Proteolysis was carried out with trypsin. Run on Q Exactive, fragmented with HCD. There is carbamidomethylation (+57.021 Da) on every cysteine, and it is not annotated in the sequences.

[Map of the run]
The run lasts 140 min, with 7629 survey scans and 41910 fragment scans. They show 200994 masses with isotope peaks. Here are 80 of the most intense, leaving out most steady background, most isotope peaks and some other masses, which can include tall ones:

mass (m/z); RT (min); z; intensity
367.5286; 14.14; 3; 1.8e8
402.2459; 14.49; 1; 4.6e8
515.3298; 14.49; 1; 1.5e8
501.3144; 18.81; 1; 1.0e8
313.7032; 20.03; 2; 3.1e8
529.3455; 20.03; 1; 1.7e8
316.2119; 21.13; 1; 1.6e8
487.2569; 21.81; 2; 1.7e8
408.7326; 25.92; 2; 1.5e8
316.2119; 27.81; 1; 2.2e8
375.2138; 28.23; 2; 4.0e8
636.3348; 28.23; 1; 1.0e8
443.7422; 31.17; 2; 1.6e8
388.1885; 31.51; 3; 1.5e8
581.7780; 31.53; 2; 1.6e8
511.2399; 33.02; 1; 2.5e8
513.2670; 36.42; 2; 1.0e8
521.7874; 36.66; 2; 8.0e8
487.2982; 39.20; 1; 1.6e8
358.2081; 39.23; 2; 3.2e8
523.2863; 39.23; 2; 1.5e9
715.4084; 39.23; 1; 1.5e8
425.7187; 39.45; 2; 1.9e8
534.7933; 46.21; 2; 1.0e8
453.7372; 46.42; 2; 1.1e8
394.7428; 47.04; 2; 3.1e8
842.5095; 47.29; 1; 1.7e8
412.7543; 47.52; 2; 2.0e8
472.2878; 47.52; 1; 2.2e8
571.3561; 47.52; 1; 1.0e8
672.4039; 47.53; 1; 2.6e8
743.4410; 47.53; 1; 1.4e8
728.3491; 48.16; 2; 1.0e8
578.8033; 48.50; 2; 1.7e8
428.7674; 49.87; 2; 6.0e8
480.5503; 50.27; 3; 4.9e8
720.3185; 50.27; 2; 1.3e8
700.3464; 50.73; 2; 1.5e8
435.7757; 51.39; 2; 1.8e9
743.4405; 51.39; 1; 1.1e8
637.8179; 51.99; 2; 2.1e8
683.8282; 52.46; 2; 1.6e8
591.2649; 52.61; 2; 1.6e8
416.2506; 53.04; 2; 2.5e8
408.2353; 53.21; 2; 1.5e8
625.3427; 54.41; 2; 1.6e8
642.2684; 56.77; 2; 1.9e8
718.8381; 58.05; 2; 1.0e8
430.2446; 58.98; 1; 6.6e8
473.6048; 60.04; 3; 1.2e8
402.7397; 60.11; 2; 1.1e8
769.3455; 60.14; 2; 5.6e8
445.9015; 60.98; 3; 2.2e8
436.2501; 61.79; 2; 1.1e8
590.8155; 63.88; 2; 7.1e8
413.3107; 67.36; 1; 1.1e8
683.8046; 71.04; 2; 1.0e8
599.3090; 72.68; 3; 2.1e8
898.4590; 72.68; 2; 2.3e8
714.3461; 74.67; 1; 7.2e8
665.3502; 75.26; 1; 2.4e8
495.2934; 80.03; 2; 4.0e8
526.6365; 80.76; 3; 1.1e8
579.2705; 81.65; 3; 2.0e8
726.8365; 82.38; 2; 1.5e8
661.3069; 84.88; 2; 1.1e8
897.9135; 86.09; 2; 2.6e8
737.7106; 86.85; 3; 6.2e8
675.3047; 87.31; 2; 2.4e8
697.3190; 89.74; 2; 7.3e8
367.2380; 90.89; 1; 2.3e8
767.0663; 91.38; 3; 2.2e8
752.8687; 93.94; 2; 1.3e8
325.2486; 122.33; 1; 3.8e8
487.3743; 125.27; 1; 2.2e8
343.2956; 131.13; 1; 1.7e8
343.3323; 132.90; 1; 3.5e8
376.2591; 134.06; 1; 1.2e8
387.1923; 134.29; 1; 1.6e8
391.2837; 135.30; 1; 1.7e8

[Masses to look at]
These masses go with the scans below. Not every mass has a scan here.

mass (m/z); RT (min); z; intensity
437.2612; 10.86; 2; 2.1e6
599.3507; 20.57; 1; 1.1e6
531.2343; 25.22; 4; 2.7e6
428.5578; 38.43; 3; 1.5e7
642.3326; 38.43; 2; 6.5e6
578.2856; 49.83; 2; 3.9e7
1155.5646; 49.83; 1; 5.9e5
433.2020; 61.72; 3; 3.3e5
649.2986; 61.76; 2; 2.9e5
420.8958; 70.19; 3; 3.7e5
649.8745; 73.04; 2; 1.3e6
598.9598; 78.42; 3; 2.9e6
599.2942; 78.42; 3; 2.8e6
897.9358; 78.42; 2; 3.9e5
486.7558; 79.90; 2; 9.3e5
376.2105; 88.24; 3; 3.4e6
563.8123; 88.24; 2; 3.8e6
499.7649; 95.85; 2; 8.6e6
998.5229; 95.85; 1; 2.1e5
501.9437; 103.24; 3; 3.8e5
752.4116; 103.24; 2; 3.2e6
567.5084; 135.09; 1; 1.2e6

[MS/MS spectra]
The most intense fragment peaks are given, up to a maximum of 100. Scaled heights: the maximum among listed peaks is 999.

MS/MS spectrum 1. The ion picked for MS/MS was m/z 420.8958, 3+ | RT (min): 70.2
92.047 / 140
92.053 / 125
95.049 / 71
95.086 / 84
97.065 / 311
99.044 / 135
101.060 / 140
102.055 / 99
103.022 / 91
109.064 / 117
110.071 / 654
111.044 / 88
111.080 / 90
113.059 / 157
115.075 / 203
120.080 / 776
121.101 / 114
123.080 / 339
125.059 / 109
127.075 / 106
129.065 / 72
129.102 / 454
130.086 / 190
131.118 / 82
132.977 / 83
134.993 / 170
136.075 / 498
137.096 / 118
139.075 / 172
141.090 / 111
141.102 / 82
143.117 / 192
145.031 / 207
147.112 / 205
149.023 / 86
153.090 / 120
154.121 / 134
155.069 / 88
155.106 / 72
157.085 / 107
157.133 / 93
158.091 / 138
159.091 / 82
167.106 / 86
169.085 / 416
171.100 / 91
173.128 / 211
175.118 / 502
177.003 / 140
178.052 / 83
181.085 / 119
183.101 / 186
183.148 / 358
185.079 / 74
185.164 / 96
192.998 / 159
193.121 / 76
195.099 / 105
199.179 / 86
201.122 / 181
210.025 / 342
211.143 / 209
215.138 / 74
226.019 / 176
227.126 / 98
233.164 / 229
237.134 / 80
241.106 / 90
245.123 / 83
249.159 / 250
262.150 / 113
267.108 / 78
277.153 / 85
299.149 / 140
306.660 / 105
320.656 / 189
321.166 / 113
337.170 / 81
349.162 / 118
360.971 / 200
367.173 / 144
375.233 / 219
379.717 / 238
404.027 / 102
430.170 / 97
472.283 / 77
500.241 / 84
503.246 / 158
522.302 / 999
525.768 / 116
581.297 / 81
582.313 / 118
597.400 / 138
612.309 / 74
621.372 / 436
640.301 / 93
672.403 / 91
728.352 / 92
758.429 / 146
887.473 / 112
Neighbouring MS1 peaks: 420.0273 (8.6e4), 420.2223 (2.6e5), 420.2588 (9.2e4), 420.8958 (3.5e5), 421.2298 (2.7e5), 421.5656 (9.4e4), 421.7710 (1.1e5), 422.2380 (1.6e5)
Leading candidate: PLYEHVFISR
Match confidence: 99%
Ions assigned: 175.118 y1; 262.150 y2; 375.233 y3; 522.302 y4; 621.372 y5; 758.429 y6; 379.717 y6^2+; 887.473 y7; 525.768 y8^2+; 582.313 y9^2+; 211.143 b2; 503.246 b4; 640.301 b5; 320.656 b5^2+; 158.091 y1-NH3; 245.123 y2-NH3; 183.148 a2; 612.309 a5; 430.170 internal YEH; 102.055 immonium E; 110.071 immonium H; 120.080 immonium F; 136.075 immonium Y

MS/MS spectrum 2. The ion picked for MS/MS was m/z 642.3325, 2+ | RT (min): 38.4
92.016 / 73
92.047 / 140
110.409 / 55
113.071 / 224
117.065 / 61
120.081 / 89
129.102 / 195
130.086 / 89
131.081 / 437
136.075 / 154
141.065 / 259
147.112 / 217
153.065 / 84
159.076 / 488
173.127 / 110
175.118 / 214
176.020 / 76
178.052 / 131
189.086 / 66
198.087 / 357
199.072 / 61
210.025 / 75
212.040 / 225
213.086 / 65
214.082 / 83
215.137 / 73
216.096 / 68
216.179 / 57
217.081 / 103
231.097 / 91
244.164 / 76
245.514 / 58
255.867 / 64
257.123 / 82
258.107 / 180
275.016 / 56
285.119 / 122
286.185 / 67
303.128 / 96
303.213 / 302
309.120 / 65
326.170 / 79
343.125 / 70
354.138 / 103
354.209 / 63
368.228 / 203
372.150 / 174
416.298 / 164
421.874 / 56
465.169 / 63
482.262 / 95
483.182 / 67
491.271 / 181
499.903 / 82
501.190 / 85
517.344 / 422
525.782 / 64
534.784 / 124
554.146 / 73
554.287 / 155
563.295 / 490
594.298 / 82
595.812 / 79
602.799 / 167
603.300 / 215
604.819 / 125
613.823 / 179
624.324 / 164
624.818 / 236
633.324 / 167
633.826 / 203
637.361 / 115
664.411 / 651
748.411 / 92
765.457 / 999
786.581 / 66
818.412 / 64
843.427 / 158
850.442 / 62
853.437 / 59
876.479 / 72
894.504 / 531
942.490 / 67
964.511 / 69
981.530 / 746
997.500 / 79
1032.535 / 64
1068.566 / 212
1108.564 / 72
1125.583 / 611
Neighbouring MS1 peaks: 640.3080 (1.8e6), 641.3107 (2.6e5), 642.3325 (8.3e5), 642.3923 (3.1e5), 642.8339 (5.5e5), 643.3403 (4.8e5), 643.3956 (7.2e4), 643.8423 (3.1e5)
Leading candidate: GTGSSQ[Deamidated]TFTIRK
Match confidence: 99%
Ions assigned: 147.112 y1; 303.213 y2; 416.298 y3; 517.344 y4; 664.411 y5; 765.457 y6; 894.504 y7; 981.530 y8; 491.271 y8^2+; 1068.566 y9; 534.784 y9^2+; 1125.583 y10; 563.295 y10^2+; 613.823 y11^2+; 159.076 b2; 216.096 b3; 303.128 b4; 129.102 y1-H2O; 130.086 y1-NH3; 286.185 y2-NH3; 876.479 y7-H2O; 964.511 y8-NH3; 482.262 y8-H2O^2+; 525.782 y9-H2O^2+; 1108.564 y10-NH3; 554.287 y10-H2O^2+; 604.819 y11-H2O^2+; 141.065 b2-H2O; 198.087 b3-H2O; 285.119 b4-H2O; 372.150 b5-H2O; 501.190 b6-H2O; 131.081 a2; 633.324 precursor-H2O^2+; 189.086 internal SQ[Deamidated]-CO; 199.072 internal SQ[Deamidated]-H2O; 213.086 internal Q[Deamidated]T-H2O; 215.137 internal TI; 217.081 internal SQ[Deamidated]; 231.097 internal Q[Deamidated]T; 120.081 immonium F; 633.826 precursor-H2O^2+ 13C

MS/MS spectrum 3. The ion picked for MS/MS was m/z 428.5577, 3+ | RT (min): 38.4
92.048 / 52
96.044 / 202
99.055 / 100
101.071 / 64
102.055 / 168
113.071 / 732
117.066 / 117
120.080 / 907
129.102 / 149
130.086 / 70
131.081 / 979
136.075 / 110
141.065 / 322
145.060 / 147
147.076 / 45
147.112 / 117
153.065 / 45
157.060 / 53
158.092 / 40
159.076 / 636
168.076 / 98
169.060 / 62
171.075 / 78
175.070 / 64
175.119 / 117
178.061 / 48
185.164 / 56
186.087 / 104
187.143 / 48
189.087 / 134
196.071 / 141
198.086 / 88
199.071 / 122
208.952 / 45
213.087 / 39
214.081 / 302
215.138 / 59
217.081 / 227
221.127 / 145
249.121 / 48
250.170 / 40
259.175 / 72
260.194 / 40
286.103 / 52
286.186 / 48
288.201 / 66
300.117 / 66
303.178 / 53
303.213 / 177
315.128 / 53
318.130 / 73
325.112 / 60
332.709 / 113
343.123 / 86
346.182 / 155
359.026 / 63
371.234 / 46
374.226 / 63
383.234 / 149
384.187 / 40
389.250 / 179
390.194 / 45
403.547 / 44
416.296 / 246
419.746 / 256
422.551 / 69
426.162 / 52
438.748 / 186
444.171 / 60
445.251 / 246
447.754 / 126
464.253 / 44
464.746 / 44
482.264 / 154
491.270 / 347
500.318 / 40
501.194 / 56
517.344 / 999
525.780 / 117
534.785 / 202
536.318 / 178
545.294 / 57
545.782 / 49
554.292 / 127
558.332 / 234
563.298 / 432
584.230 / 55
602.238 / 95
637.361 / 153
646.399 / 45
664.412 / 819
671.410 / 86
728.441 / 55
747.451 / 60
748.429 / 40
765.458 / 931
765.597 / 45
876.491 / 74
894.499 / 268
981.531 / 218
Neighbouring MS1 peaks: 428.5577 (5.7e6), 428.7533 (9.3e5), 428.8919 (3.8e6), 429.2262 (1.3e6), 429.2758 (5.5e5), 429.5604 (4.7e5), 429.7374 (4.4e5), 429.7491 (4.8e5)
Same neutral mass as scan 2, in a different charge state and at about the same time. Recurring here: scan 2's y4, y5, y6, y7, y8, y8^2+, y9^2+ and y10^2+.
Leading candidate: GTGSSQ[Deamidated]TFTIRK
Match confidence: 99%
Ions assigned: 147.112 y1; 303.213 y2; 416.296 y3; 517.344 y4; 259.175 y4^2+; 664.412 y5; 332.709 y5^2+; 765.458 y6; 383.234 y6^2+; 894.499 y7; 447.754 y7^2+; 981.531 y8; 491.270 y8^2+; 534.785 y9^2+; 563.298 y10^2+; 159.076 b2; 129.102 y1-H2O; 130.086 y1-NH3; 286.186 y2-NH3; 500.318 y4-NH3; 250.170 y4-H2O^2+; 646.399 y5-H2O; 747.451 y6-H2O; 748.429 y6-NH3; 374.226 y6-H2O^2+; 876.491 y7-H2O; 438.748 y7-H2O^2+; 482.264 y8-H2O^2+; 525.780 y9-H2O^2+; 554.292 y10-H2O^2+; 141.065 b2-H2O; 198.086 b3-H2O; 501.194 b6-H2O; 602.238 b7-H2O; 131.081 a2; 422.551 precursor-H2O^3+; 117.066 internal GS-CO; 145.060 internal GS; 147.076 internal SS-CO; 157.060 internal SS-H2O; 175.070 internal SS; 187.143 internal TI-CO; 189.087 internal SQ[Deamidated]-CO; 199.071 internal SQ[Deamidated]-H2O; 215.138 internal TI; 217.081 internal SQ[Deamidated]; 221.127 internal TF-CO; 249.121 internal TF; 300.117 internal SQ[Deamidated]T-H2O; 318.130 internal SQ[Deamidated]T; 120.080 immonium F

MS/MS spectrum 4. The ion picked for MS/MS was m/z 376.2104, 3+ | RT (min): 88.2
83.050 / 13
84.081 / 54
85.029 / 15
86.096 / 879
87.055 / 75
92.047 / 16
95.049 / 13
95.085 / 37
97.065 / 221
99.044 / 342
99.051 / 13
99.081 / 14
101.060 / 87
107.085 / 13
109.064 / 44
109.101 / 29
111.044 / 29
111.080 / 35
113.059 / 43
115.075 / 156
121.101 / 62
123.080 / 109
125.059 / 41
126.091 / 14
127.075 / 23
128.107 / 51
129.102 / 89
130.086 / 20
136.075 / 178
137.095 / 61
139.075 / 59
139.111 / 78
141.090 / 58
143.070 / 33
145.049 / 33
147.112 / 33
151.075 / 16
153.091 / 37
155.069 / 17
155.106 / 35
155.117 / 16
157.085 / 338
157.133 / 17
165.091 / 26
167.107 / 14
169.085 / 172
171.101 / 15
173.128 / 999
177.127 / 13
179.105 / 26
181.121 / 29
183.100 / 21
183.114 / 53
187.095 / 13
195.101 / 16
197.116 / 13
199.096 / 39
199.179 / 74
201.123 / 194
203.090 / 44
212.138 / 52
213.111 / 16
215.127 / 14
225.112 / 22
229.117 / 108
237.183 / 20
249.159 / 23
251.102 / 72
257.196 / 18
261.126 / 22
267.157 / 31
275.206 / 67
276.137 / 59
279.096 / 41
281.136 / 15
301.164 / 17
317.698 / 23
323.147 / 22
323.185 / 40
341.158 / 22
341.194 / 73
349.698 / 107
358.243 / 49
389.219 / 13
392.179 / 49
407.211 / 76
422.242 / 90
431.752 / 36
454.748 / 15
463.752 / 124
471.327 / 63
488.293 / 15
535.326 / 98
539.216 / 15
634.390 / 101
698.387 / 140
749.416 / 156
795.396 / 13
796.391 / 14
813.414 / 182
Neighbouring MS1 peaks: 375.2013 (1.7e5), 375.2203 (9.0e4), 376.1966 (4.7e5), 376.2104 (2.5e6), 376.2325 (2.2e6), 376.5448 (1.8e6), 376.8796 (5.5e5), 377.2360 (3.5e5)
Leading candidate: SLLDYLM[Oxidation]KK
Match confidence: 99%
Ions assigned: 147.112 y1; 275.206 y2; 422.242 y3; 535.326 y4; 698.387 y5; 349.698 y5^2+; 813.414 y6; 407.211 y6^2+; 463.752 y7^2+; 201.123 b2; 129.102 y1-H2O; 130.086 y1-NH3; 257.196 y2-H2O; 358.243 y3-CH4SO; 471.327 y4-CH4SO; 634.390 y5-CH4SO; 317.698 y5-CH4SO^2+; 749.416 y6-CH4SO; 795.396 y6-H2O; 796.391 y6-NH3; 431.752 y7-CH4SO^2+; 454.748 y7-H2O^2+; 183.114 b2-H2O; 173.128 a2; 229.117 internal LD; 251.102 internal DY-CO; 261.126 internal LM[Oxidation]; 276.137 internal M[Oxidation]K; 279.096 internal DY; 389.219 internal LM[Oxidation]K; 392.179 internal LDY; 539.216 internal DYLM[Oxidation]; 84.081 immonium K-NH3; 86.096 immonium L/I; 136.075 immonium Y

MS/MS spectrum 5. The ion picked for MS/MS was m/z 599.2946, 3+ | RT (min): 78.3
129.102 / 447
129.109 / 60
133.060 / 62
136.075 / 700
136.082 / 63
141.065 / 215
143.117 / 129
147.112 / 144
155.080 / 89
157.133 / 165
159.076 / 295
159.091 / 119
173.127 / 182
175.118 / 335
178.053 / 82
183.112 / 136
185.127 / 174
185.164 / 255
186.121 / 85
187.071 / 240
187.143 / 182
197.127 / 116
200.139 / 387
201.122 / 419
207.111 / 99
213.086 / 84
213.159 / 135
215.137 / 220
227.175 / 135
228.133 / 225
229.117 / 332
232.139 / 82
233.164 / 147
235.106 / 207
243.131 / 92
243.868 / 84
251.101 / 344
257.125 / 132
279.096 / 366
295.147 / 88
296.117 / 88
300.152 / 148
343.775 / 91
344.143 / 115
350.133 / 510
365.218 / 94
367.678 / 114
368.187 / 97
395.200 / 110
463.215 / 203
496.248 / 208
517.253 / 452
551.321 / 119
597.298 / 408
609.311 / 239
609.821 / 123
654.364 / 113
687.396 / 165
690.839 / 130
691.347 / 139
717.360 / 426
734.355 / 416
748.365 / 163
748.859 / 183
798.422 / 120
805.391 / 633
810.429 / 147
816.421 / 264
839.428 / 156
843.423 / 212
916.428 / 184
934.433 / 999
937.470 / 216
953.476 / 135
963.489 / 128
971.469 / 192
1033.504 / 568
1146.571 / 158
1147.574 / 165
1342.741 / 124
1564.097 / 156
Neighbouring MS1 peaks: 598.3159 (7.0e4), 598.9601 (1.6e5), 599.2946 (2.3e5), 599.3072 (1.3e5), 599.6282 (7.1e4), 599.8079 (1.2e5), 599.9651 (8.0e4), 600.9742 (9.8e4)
Leading candidate: ADIDYALVEAHTTYGR with an M+1 precursor
Match confidence: 99%
Ions assigned: 175.118 y1; 232.139 y2; 395.200 y3; 496.248 y4; 597.298 y5; 734.355 y6; 367.678 y6^2+; 805.391 y7; 934.433 y8; 1033.504 y9; 517.253 y9^2+; 1146.571 y10; 609.311 y11^2+; 690.839 y12^2+; 748.365 y13^2+; 187.071 b2; 300.152 b3; 916.428 y8-H2O; 843.423 b8-H2O; 159.076 a2; 344.143 internal DID; 350.133 internal DYA; 463.215 internal IDYA; 136.075 immonium Y; 748.859 y13^2+ 13C; 1147.574 y10 13C

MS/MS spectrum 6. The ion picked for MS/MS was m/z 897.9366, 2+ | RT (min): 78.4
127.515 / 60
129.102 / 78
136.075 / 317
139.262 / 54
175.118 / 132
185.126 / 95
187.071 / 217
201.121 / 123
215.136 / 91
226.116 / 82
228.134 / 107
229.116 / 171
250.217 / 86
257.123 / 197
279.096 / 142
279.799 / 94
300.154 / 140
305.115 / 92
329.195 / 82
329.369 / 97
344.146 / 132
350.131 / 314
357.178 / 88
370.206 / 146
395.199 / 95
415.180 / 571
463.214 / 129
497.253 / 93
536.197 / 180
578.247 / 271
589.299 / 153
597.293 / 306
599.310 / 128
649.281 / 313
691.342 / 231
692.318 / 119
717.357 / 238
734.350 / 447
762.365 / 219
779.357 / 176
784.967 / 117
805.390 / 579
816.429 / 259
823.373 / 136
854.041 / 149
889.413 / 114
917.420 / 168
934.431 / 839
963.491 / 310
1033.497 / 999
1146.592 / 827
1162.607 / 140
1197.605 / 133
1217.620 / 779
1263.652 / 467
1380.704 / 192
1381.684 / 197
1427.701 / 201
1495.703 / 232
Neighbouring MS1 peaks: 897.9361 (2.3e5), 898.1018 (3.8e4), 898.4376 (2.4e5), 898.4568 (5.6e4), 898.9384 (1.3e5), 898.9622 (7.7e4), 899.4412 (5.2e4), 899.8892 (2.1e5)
Leading candidate: ADIDYALVEAHTTYGR
Match confidence: 99%
Ions assigned: 175.118 y1; 395.199 y3; 597.293 y5; 734.350 y6; 805.390 y7; 934.431 y8; 1033.497 y9; 1146.592 y10; 1217.620 y11; 1380.704 y12; 1495.703 y13; 187.071 b2; 300.154 b3; 415.180 b4; 578.247 b5; 649.281 b6; 762.365 b7; 917.420 y8-NH3; 889.413 precursor-NH3^2+; 185.126 internal AL; 201.121 internal DI-CO; 229.116 internal DI; 279.096 internal DY; 344.146 internal DID; 350.131 internal DYA; 463.214 internal IDYA; 136.075 immonium Y

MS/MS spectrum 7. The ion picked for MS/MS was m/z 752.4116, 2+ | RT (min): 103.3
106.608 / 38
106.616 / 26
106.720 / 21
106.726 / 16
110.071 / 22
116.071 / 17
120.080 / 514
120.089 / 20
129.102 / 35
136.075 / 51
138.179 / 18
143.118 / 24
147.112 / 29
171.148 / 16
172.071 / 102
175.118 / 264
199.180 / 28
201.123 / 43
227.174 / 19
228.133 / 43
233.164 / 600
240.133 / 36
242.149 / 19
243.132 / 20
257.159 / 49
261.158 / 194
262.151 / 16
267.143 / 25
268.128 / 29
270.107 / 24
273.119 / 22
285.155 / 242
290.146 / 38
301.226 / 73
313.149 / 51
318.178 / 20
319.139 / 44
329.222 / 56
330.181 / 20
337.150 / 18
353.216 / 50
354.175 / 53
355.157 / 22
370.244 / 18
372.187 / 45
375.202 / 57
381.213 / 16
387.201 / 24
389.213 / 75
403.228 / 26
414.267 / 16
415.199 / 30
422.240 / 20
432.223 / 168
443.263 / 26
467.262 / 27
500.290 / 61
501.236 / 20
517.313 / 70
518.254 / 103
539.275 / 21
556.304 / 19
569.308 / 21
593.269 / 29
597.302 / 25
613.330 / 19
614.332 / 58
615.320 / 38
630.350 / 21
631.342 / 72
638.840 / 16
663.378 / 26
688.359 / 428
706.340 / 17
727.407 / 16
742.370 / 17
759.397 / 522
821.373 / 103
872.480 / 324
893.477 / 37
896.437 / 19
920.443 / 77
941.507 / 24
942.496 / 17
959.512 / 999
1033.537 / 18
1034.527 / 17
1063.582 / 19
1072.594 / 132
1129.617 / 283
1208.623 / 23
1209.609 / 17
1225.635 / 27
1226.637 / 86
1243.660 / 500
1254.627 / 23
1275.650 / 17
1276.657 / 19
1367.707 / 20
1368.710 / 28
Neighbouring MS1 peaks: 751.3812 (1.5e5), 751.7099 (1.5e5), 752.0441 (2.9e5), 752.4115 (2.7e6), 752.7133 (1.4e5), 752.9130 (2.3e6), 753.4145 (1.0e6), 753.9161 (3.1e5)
Leading candidate: FINGLSLAGIEVDR
Match confidence: 99%
Ions assigned: 175.118 y1; 290.146 y2; 389.213 y3; 518.254 y4; 631.342 y5; 688.359 y6; 759.397 y7; 872.480 y8; 959.512 y9; 1072.594 y10; 1129.617 y11; 1243.660 y12; 261.158 b2; 375.202 b3; 432.223 b4; 273.119 y2-NH3; 372.187 y3-NH3; 613.330 y5-H2O; 742.370 y7-NH3; 941.507 y9-H2O; 556.304 y11-H2O^2+; 1226.637 y12-NH3; 415.199 b4-NH3; 614.332 b6-H2O; 727.407 b7-H2O; 233.164 a2; 172.071 internal NG; 201.123 internal LS; 228.133 internal IN; 242.149 internal LAG; 243.132 internal IE; 285.155 internal ING; 120.080 immonium F

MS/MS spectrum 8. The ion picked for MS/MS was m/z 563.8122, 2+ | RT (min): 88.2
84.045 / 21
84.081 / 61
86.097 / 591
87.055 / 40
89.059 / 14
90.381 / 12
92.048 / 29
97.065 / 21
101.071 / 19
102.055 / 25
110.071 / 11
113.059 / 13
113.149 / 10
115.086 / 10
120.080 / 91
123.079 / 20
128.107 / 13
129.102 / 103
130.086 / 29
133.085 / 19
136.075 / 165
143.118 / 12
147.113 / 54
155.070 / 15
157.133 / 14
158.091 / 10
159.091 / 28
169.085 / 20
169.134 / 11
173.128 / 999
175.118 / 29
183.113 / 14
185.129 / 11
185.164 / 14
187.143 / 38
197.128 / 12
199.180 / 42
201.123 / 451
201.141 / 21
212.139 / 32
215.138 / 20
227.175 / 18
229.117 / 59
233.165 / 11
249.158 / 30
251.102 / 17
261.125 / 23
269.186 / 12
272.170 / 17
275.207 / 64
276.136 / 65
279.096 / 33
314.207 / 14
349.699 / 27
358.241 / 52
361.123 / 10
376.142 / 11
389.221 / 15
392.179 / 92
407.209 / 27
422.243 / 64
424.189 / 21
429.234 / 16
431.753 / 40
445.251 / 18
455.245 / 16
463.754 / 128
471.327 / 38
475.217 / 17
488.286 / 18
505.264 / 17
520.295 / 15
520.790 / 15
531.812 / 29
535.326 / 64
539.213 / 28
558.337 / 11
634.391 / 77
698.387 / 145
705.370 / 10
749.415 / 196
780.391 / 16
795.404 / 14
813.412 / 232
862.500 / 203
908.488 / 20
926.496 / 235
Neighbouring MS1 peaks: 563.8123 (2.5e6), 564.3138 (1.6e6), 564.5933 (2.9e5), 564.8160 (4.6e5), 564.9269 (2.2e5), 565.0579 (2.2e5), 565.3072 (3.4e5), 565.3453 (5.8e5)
The same neutral mass as scan 4, in a different charge state and at about the same time. The peaks in common include that scan's y2, y3, y4, y5, y5^2+, y6, y6^2+ and y7^2+.
Leading candidate: SLLDYLM[Oxidation]KK
Match confidence: 99%
Ions assigned: 147.113 y1; 275.207 y2; 422.243 y3; 535.326 y4; 698.387 y5; 349.699 y5^2+; 813.412 y6; 407.209 y6^2+; 926.496 y7; 463.754 y7^2+; 520.295 y8^2+; 201.123 b2; 314.207 b3; 429.234 b4; 129.102 y1-H2O; 130.086 y1-NH3; 358.241 y3-CH4SO; 471.327 y4-CH4SO; 634.391 y5-CH4SO; 749.415 y6-CH4SO; 795.404 y6-H2O; 862.500 y7-CH4SO; 908.488 y7-H2O; 431.753 y7-CH4SO^2+; 455.245 y7-NH3^2+; 183.113 b2-H2O; 173.128 a2; 531.812 precursor-CH4SO^2+; 199.180 internal LL-CO; 227.175 internal LL; 229.117 internal LD; 251.102 internal DY-CO; 261.125 internal LM[Oxidation]; 276.136 internal M[Oxidation]K; 279.096 internal DY; 389.221 internal LM[Oxidation]K; 392.179 internal LDY; 424.189 internal YLM[Oxidation]; 505.264 internal LLDY; 539.213 internal DYLM[Oxidation]; 84.081 immonium K-NH3; 86.097 immonium L/I; 136.075 immonium Y

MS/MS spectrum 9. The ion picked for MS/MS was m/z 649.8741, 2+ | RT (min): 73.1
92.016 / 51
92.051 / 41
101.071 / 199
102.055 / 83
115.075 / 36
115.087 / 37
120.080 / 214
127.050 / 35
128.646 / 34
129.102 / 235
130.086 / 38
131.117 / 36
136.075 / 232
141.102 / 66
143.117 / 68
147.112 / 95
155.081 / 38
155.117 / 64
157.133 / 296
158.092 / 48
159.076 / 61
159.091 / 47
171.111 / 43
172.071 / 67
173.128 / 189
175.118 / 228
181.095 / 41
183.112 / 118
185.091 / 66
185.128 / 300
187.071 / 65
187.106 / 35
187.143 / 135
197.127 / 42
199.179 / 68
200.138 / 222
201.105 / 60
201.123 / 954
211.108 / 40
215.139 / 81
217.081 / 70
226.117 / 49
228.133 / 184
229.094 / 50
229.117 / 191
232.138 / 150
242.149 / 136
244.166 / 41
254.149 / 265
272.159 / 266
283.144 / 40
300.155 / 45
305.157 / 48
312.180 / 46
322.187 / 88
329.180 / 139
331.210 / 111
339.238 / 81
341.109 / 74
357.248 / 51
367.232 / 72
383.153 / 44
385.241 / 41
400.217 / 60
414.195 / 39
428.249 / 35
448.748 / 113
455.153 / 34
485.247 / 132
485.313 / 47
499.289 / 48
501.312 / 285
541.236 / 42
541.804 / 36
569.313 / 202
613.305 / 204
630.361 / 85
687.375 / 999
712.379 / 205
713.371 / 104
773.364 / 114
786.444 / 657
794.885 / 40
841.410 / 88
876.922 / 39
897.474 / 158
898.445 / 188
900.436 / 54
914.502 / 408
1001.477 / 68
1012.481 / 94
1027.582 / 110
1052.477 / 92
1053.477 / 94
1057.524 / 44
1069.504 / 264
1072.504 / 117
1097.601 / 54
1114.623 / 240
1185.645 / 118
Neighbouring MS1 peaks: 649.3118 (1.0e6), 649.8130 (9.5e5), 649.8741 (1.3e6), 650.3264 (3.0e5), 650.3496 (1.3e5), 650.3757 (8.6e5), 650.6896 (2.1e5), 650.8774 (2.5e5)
Leading candidate: not identified

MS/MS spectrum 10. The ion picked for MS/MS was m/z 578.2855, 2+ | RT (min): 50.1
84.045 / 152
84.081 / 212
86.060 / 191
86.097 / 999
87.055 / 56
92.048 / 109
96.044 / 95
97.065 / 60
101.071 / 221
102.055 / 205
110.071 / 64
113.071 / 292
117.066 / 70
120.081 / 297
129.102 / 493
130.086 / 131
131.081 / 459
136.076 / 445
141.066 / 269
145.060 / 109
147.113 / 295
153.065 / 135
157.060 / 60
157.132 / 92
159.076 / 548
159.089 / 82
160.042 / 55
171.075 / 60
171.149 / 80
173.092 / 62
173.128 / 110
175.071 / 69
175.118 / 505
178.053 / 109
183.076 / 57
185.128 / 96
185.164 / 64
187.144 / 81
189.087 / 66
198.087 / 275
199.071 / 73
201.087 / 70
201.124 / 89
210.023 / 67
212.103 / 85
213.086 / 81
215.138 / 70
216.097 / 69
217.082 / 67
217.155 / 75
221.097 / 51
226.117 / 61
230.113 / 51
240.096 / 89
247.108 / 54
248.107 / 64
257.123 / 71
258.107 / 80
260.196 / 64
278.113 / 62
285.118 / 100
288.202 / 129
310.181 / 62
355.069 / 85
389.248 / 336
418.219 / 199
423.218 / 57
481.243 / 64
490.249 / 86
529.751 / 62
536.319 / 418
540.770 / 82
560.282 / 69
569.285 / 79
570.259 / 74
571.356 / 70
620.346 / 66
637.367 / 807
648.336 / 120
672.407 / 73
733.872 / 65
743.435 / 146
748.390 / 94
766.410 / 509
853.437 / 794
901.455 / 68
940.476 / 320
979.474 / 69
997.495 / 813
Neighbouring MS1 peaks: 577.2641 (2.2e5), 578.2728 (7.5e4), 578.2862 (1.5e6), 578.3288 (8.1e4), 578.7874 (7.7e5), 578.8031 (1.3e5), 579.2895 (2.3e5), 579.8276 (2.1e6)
Compared with scan 2, this peptide measures about 128.09 Da lighter. Recurring here: that scan's b2 and b3. Shifted by that mass: that scan's y2 to 175.118 (y1 here), y3 to 288.202 (y2 here), y4 to 389.248 (y3 here), y5 to 536.319 (y4 here), y6 to 637.367 (y5 here).
Leading candidate: GTGSSQ[Deamidated]TFTIR
Match confidence: 99%
Ions assigned: 175.118 y1; 288.202 y2; 389.248 y3; 536.319 y4; 637.367 y5; 766.410 y6; 853.437 y7; 940.476 y8; 997.495 y9; 159.076 b2; 216.097 b3; 620.346 y5-NH3; 310.181 y5-H2O^2+; 748.390 y6-H2O; 418.219 y7-H2O^2+; 979.474 y9-H2O; 490.249 y9-H2O^2+; 540.770 y10-H2O^2+; 141.066 b2-H2O; 198.087 b3-H2O; 285.118 b4-H2O; 131.081 a2; 569.285 precursor-H2O^2+; 117.066 internal GS-CO; 145.060 internal GS; 157.060 internal SS-H2O; 175.071 internal SS; 187.144 internal TI-CO; 189.087 internal SQ[Deamidated]-CO; 199.071 internal SQ[Deamidated]-H2O; 215.138 internal TI; 217.082 internal SQ[Deamidated]; 86.097 immonium L/I; 120.081 immonium F

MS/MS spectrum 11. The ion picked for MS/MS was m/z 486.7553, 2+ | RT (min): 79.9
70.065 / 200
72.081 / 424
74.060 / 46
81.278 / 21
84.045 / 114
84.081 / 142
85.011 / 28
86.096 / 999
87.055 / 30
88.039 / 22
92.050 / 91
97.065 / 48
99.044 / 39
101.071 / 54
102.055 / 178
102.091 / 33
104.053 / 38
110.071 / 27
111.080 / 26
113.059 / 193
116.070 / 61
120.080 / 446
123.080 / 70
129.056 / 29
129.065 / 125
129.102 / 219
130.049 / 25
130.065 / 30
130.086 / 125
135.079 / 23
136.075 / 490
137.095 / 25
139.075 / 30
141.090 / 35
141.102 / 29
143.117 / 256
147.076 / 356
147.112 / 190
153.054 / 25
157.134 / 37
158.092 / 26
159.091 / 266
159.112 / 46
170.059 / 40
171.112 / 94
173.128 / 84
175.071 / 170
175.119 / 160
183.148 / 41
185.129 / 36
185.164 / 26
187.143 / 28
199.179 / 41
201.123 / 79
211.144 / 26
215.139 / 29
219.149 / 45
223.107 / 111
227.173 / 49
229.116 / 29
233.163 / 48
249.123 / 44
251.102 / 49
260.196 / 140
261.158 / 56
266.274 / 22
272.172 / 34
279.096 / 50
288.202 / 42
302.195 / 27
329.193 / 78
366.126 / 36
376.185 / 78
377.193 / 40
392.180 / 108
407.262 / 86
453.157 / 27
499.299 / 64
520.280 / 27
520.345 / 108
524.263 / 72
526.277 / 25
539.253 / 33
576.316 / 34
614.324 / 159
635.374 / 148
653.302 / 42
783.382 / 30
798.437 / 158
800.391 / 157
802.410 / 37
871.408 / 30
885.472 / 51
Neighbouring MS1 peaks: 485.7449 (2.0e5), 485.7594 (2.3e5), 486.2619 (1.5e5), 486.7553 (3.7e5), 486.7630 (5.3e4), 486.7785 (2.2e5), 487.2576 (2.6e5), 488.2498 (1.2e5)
Leading candidate: SSYDLFLK
Match confidence: 99%
Ions assigned: 147.112 y1; 260.196 y2; 407.262 y3; 520.345 y4; 635.374 y5; 798.437 y6; 885.472 y7; 175.071 b2; 453.157 b4; 129.102 y1-H2O; 130.086 y1-NH3; 147.076 a2; 366.126 internal SYD; 376.185 internal DLF; 392.180 internal YDL; 84.081 immonium K-NH3; 86.096 immonium L/I; 88.039 immonium D; 120.080 immonium F; 136.075 immonium Y

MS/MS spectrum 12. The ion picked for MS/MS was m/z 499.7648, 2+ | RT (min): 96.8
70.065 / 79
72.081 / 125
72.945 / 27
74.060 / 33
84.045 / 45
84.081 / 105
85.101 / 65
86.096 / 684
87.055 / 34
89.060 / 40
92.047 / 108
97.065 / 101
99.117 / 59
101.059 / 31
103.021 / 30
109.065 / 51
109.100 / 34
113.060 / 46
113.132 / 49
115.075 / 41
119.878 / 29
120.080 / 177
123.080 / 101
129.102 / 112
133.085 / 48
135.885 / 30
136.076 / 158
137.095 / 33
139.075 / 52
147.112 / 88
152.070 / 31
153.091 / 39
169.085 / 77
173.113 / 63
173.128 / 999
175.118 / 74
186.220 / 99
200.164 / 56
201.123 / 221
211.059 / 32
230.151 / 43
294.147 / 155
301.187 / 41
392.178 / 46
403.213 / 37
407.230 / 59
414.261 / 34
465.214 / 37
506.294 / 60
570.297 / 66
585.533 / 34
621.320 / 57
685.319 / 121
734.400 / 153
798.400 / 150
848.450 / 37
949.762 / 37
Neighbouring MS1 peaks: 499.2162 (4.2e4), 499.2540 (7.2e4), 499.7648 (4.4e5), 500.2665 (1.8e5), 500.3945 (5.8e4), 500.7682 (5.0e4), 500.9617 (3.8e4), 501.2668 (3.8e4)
Against scan 4, the neutral mass is about 128.09 Da lighter. Recurring here: scan 4's b2 and y1. Moved by the same mass: scan 4's y3 to 294.147 (y2 here), y4 to 407.230 (y3 here), y5 to 570.297 (y4 here), y6 to 685.319 (y5 here).
Leading candidate: SLLDYLM[Oxidation]K
Match confidence: 99%
Ions assigned: 147.112 y1; 294.147 y2; 407.230 y3; 570.297 y4; 685.319 y5; 798.400 y6; 201.123 b2; 129.102 y1-H2O; 230.151 y2-CH4SO; 506.294 y4-CH4SO; 621.320 y5-CH4SO; 734.400 y6-CH4SO; 173.128 a2; 392.178 internal LDY; 84.081 immonium K-NH3; 86.096 immonium L/I; 136.076 immonium Y

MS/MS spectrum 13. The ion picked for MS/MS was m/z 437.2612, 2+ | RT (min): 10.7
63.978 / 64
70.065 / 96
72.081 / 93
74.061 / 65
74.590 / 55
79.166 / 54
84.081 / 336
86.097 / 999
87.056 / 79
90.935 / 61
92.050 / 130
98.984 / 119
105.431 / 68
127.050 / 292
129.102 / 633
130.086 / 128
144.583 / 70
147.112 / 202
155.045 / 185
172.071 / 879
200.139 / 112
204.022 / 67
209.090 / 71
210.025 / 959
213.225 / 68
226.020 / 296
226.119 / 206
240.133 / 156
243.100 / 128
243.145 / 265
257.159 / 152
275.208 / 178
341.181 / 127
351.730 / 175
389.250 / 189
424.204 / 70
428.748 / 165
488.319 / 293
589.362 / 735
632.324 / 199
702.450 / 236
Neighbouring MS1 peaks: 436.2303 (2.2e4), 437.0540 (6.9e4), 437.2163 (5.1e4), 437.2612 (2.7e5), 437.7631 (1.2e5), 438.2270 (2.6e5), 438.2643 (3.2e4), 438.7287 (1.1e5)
Leading candidate: GNITVNKK
Match confidence: 99%
Ions assigned: 147.112 y1; 275.208 y2; 389.250 y3; 488.319 y4; 589.362 y5; 702.450 y6; 351.730 y6^2+; 172.071 b2; 129.102 y1-H2O; 130.086 y1-NH3; 155.045 b2-NH3; 257.159 a3; 428.748 precursor-NH3^2+; 243.145 internal NK; 72.081 immonium V; 74.061 immonium T; 84.081 immonium K-NH3; 86.097 immonium L/I; 87.056 immonium N

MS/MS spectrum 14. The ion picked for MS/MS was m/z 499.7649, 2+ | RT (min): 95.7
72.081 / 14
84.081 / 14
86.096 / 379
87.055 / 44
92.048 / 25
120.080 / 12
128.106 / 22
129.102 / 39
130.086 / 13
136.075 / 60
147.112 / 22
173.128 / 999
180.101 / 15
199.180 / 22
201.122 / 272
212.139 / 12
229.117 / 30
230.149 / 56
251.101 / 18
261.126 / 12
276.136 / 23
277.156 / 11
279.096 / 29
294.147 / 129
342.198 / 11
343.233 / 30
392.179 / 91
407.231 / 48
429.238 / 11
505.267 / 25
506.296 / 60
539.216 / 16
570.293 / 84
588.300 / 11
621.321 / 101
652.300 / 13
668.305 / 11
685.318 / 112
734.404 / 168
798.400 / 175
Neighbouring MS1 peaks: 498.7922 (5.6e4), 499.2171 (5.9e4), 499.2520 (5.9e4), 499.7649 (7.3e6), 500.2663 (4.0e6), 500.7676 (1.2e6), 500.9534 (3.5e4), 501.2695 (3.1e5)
Same precursor as scan 12. The peaks in common include that scan's b2, y1, y2, y3, y4, y5 and y6.
Leading candidate: SLLDYLM[Oxidation]K
Match confidence: 99%
Ions assigned: 147.112 y1; 294.147 y2; 407.231 y3; 570.293 y4; 685.318 y5; 798.400 y6; 201.122 b2; 129.102 y1-H2O; 130.086 y1-NH3; 230.149 y2-CH4SO; 276.136 y2-H2O; 343.233 y3-CH4SO; 506.296 y4-CH4SO; 621.321 y5-CH4SO; 734.404 y6-CH4SO; 173.128 a2; 229.117 internal LD; 251.101 internal DY-CO; 261.126 internal LM[Oxidation]; 277.156 internal YL; 279.096 internal DY; 342.198 internal LLD; 392.179 internal LDY; 505.267 internal LLDY; 539.216 internal DYLM[Oxidation]; 84.081 immonium K-NH3; 86.096 immonium L/I; 136.075 immonium Y

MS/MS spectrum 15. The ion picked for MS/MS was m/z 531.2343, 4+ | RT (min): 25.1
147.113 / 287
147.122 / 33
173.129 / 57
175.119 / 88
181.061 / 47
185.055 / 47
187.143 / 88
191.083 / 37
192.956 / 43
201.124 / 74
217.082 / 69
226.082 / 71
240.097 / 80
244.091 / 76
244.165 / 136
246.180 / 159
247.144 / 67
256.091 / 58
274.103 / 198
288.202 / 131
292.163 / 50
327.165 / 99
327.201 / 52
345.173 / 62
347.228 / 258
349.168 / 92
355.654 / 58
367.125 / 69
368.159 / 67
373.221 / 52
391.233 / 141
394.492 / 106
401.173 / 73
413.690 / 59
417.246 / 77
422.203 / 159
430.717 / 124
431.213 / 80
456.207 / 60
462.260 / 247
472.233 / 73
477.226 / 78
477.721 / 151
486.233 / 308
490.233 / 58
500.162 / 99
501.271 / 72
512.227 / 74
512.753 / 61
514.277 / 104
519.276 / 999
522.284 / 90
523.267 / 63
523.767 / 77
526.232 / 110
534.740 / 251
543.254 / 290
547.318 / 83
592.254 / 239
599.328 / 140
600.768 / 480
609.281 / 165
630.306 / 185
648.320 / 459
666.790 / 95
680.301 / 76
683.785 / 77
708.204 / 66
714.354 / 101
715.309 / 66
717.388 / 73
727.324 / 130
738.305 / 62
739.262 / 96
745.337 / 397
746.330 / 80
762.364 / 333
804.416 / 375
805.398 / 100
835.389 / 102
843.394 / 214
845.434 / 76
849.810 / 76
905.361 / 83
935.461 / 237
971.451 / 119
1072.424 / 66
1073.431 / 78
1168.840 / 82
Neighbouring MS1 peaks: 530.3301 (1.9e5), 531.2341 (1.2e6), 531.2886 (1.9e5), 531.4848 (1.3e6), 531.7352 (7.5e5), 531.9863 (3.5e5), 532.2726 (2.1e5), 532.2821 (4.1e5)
Leading candidate: no reliable match

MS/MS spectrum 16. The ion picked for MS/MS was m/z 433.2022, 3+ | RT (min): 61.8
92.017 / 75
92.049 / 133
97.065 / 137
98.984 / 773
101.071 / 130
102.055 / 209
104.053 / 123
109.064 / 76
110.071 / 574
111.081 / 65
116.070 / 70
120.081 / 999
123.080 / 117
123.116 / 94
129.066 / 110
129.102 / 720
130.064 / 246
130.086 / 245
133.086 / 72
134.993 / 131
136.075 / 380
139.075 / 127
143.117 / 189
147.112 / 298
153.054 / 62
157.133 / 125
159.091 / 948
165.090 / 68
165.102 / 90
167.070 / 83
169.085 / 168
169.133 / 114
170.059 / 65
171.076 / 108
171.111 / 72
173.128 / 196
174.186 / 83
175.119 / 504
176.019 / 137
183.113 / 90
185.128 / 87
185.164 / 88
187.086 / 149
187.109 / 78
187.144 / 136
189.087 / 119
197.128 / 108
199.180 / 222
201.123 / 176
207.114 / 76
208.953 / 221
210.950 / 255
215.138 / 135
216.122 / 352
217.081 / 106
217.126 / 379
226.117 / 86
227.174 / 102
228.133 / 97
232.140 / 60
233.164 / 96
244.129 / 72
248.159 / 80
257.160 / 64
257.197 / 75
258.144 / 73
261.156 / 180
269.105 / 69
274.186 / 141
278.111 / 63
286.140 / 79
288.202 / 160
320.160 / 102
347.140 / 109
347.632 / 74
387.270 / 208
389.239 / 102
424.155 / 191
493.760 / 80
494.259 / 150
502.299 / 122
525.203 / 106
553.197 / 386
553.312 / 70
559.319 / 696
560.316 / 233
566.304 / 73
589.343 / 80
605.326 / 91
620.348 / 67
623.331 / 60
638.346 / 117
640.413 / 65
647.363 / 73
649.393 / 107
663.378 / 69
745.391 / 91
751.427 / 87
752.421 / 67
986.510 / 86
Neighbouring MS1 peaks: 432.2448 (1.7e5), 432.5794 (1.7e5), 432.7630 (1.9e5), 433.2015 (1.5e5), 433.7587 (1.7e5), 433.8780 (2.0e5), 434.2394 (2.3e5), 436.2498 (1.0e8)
Leading candidate: HGDNEWGDIVR
Match confidence: 99%
Ions assigned: 175.119 y1; 274.186 y2; 387.270 y3; 502.299 y4; 559.319 y5; 745.391 y6; 424.155 b4; 553.197 b5; 257.160 y2-NH3; 525.203 a5; 286.140 internal GDI; 102.055 immonium E; 110.071 immonium H; 159.091 immonium W

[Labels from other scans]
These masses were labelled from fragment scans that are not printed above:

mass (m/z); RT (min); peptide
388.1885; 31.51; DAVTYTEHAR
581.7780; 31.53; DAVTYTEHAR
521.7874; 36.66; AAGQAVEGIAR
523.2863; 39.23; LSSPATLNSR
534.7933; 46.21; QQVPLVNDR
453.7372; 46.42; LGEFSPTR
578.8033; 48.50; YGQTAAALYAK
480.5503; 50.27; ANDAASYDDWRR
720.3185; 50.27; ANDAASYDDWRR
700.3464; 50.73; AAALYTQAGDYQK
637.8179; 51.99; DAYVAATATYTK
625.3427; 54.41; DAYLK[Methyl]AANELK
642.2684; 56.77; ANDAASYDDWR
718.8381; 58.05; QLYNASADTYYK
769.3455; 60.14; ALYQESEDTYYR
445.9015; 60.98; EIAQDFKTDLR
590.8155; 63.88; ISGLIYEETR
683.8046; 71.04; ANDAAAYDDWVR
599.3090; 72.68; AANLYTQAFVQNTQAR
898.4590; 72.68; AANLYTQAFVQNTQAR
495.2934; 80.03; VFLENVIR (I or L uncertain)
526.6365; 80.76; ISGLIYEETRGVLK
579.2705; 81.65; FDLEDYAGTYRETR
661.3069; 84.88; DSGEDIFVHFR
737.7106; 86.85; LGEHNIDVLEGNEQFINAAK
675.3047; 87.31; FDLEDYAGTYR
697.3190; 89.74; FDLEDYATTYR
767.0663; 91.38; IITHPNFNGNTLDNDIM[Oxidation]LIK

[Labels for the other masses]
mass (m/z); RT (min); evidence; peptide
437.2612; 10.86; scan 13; GNITVNKK
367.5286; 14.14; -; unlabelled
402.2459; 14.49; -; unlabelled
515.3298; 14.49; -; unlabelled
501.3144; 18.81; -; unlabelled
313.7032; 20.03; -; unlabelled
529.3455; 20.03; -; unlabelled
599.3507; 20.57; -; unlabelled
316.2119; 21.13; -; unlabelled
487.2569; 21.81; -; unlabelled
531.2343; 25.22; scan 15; unlabelled
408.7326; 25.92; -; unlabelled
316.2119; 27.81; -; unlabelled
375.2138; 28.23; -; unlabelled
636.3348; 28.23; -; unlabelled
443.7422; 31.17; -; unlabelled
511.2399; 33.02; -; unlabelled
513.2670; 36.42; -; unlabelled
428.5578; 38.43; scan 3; GTGSSQ[Deamidated]TFTIRK
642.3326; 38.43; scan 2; GTGSSQ[Deamidated]TFTIRK
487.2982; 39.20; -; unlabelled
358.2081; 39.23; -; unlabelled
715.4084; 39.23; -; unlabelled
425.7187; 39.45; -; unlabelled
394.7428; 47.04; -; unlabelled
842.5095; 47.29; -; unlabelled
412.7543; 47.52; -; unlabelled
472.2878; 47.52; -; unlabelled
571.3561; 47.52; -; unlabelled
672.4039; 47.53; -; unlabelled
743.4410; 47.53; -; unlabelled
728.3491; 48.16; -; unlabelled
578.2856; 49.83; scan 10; GTGSSQ[Deamidated]TFTIR
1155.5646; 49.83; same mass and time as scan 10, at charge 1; GTGSSQ[Deamidated]TFTIR
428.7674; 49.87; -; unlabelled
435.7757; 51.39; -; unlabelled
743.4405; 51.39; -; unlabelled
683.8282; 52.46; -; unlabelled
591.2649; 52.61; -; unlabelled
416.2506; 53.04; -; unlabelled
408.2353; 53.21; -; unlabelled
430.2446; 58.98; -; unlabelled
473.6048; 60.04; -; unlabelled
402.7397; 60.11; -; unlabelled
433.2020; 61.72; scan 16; HGDNEWGDIVR
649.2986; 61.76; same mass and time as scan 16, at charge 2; HGDNEWGDIVR
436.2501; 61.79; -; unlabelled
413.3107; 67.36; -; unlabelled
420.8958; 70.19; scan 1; PLYEHVFISR
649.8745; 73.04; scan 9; unlabelled
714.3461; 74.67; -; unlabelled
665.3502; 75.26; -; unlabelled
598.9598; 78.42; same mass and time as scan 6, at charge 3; ADIDYALVEAHTTYGR
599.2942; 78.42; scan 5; ADIDYALVEAHTTYGR with an M+1 precursor
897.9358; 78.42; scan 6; ADIDYALVEAHTTYGR
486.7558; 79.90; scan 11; SSYDLFLK
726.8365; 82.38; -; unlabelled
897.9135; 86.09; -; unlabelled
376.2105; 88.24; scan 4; SLLDYLM[Oxidation]KK
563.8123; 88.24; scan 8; SLLDYLM[Oxidation]KK
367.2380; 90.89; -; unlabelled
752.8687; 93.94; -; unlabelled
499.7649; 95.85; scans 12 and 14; SLLDYLM[Oxidation]K
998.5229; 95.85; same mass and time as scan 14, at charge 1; SLLDYLM[Oxidation]K
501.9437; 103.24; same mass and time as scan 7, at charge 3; FINGLSLAGIEVDR
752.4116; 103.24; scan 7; FINGLSLAGIEVDR
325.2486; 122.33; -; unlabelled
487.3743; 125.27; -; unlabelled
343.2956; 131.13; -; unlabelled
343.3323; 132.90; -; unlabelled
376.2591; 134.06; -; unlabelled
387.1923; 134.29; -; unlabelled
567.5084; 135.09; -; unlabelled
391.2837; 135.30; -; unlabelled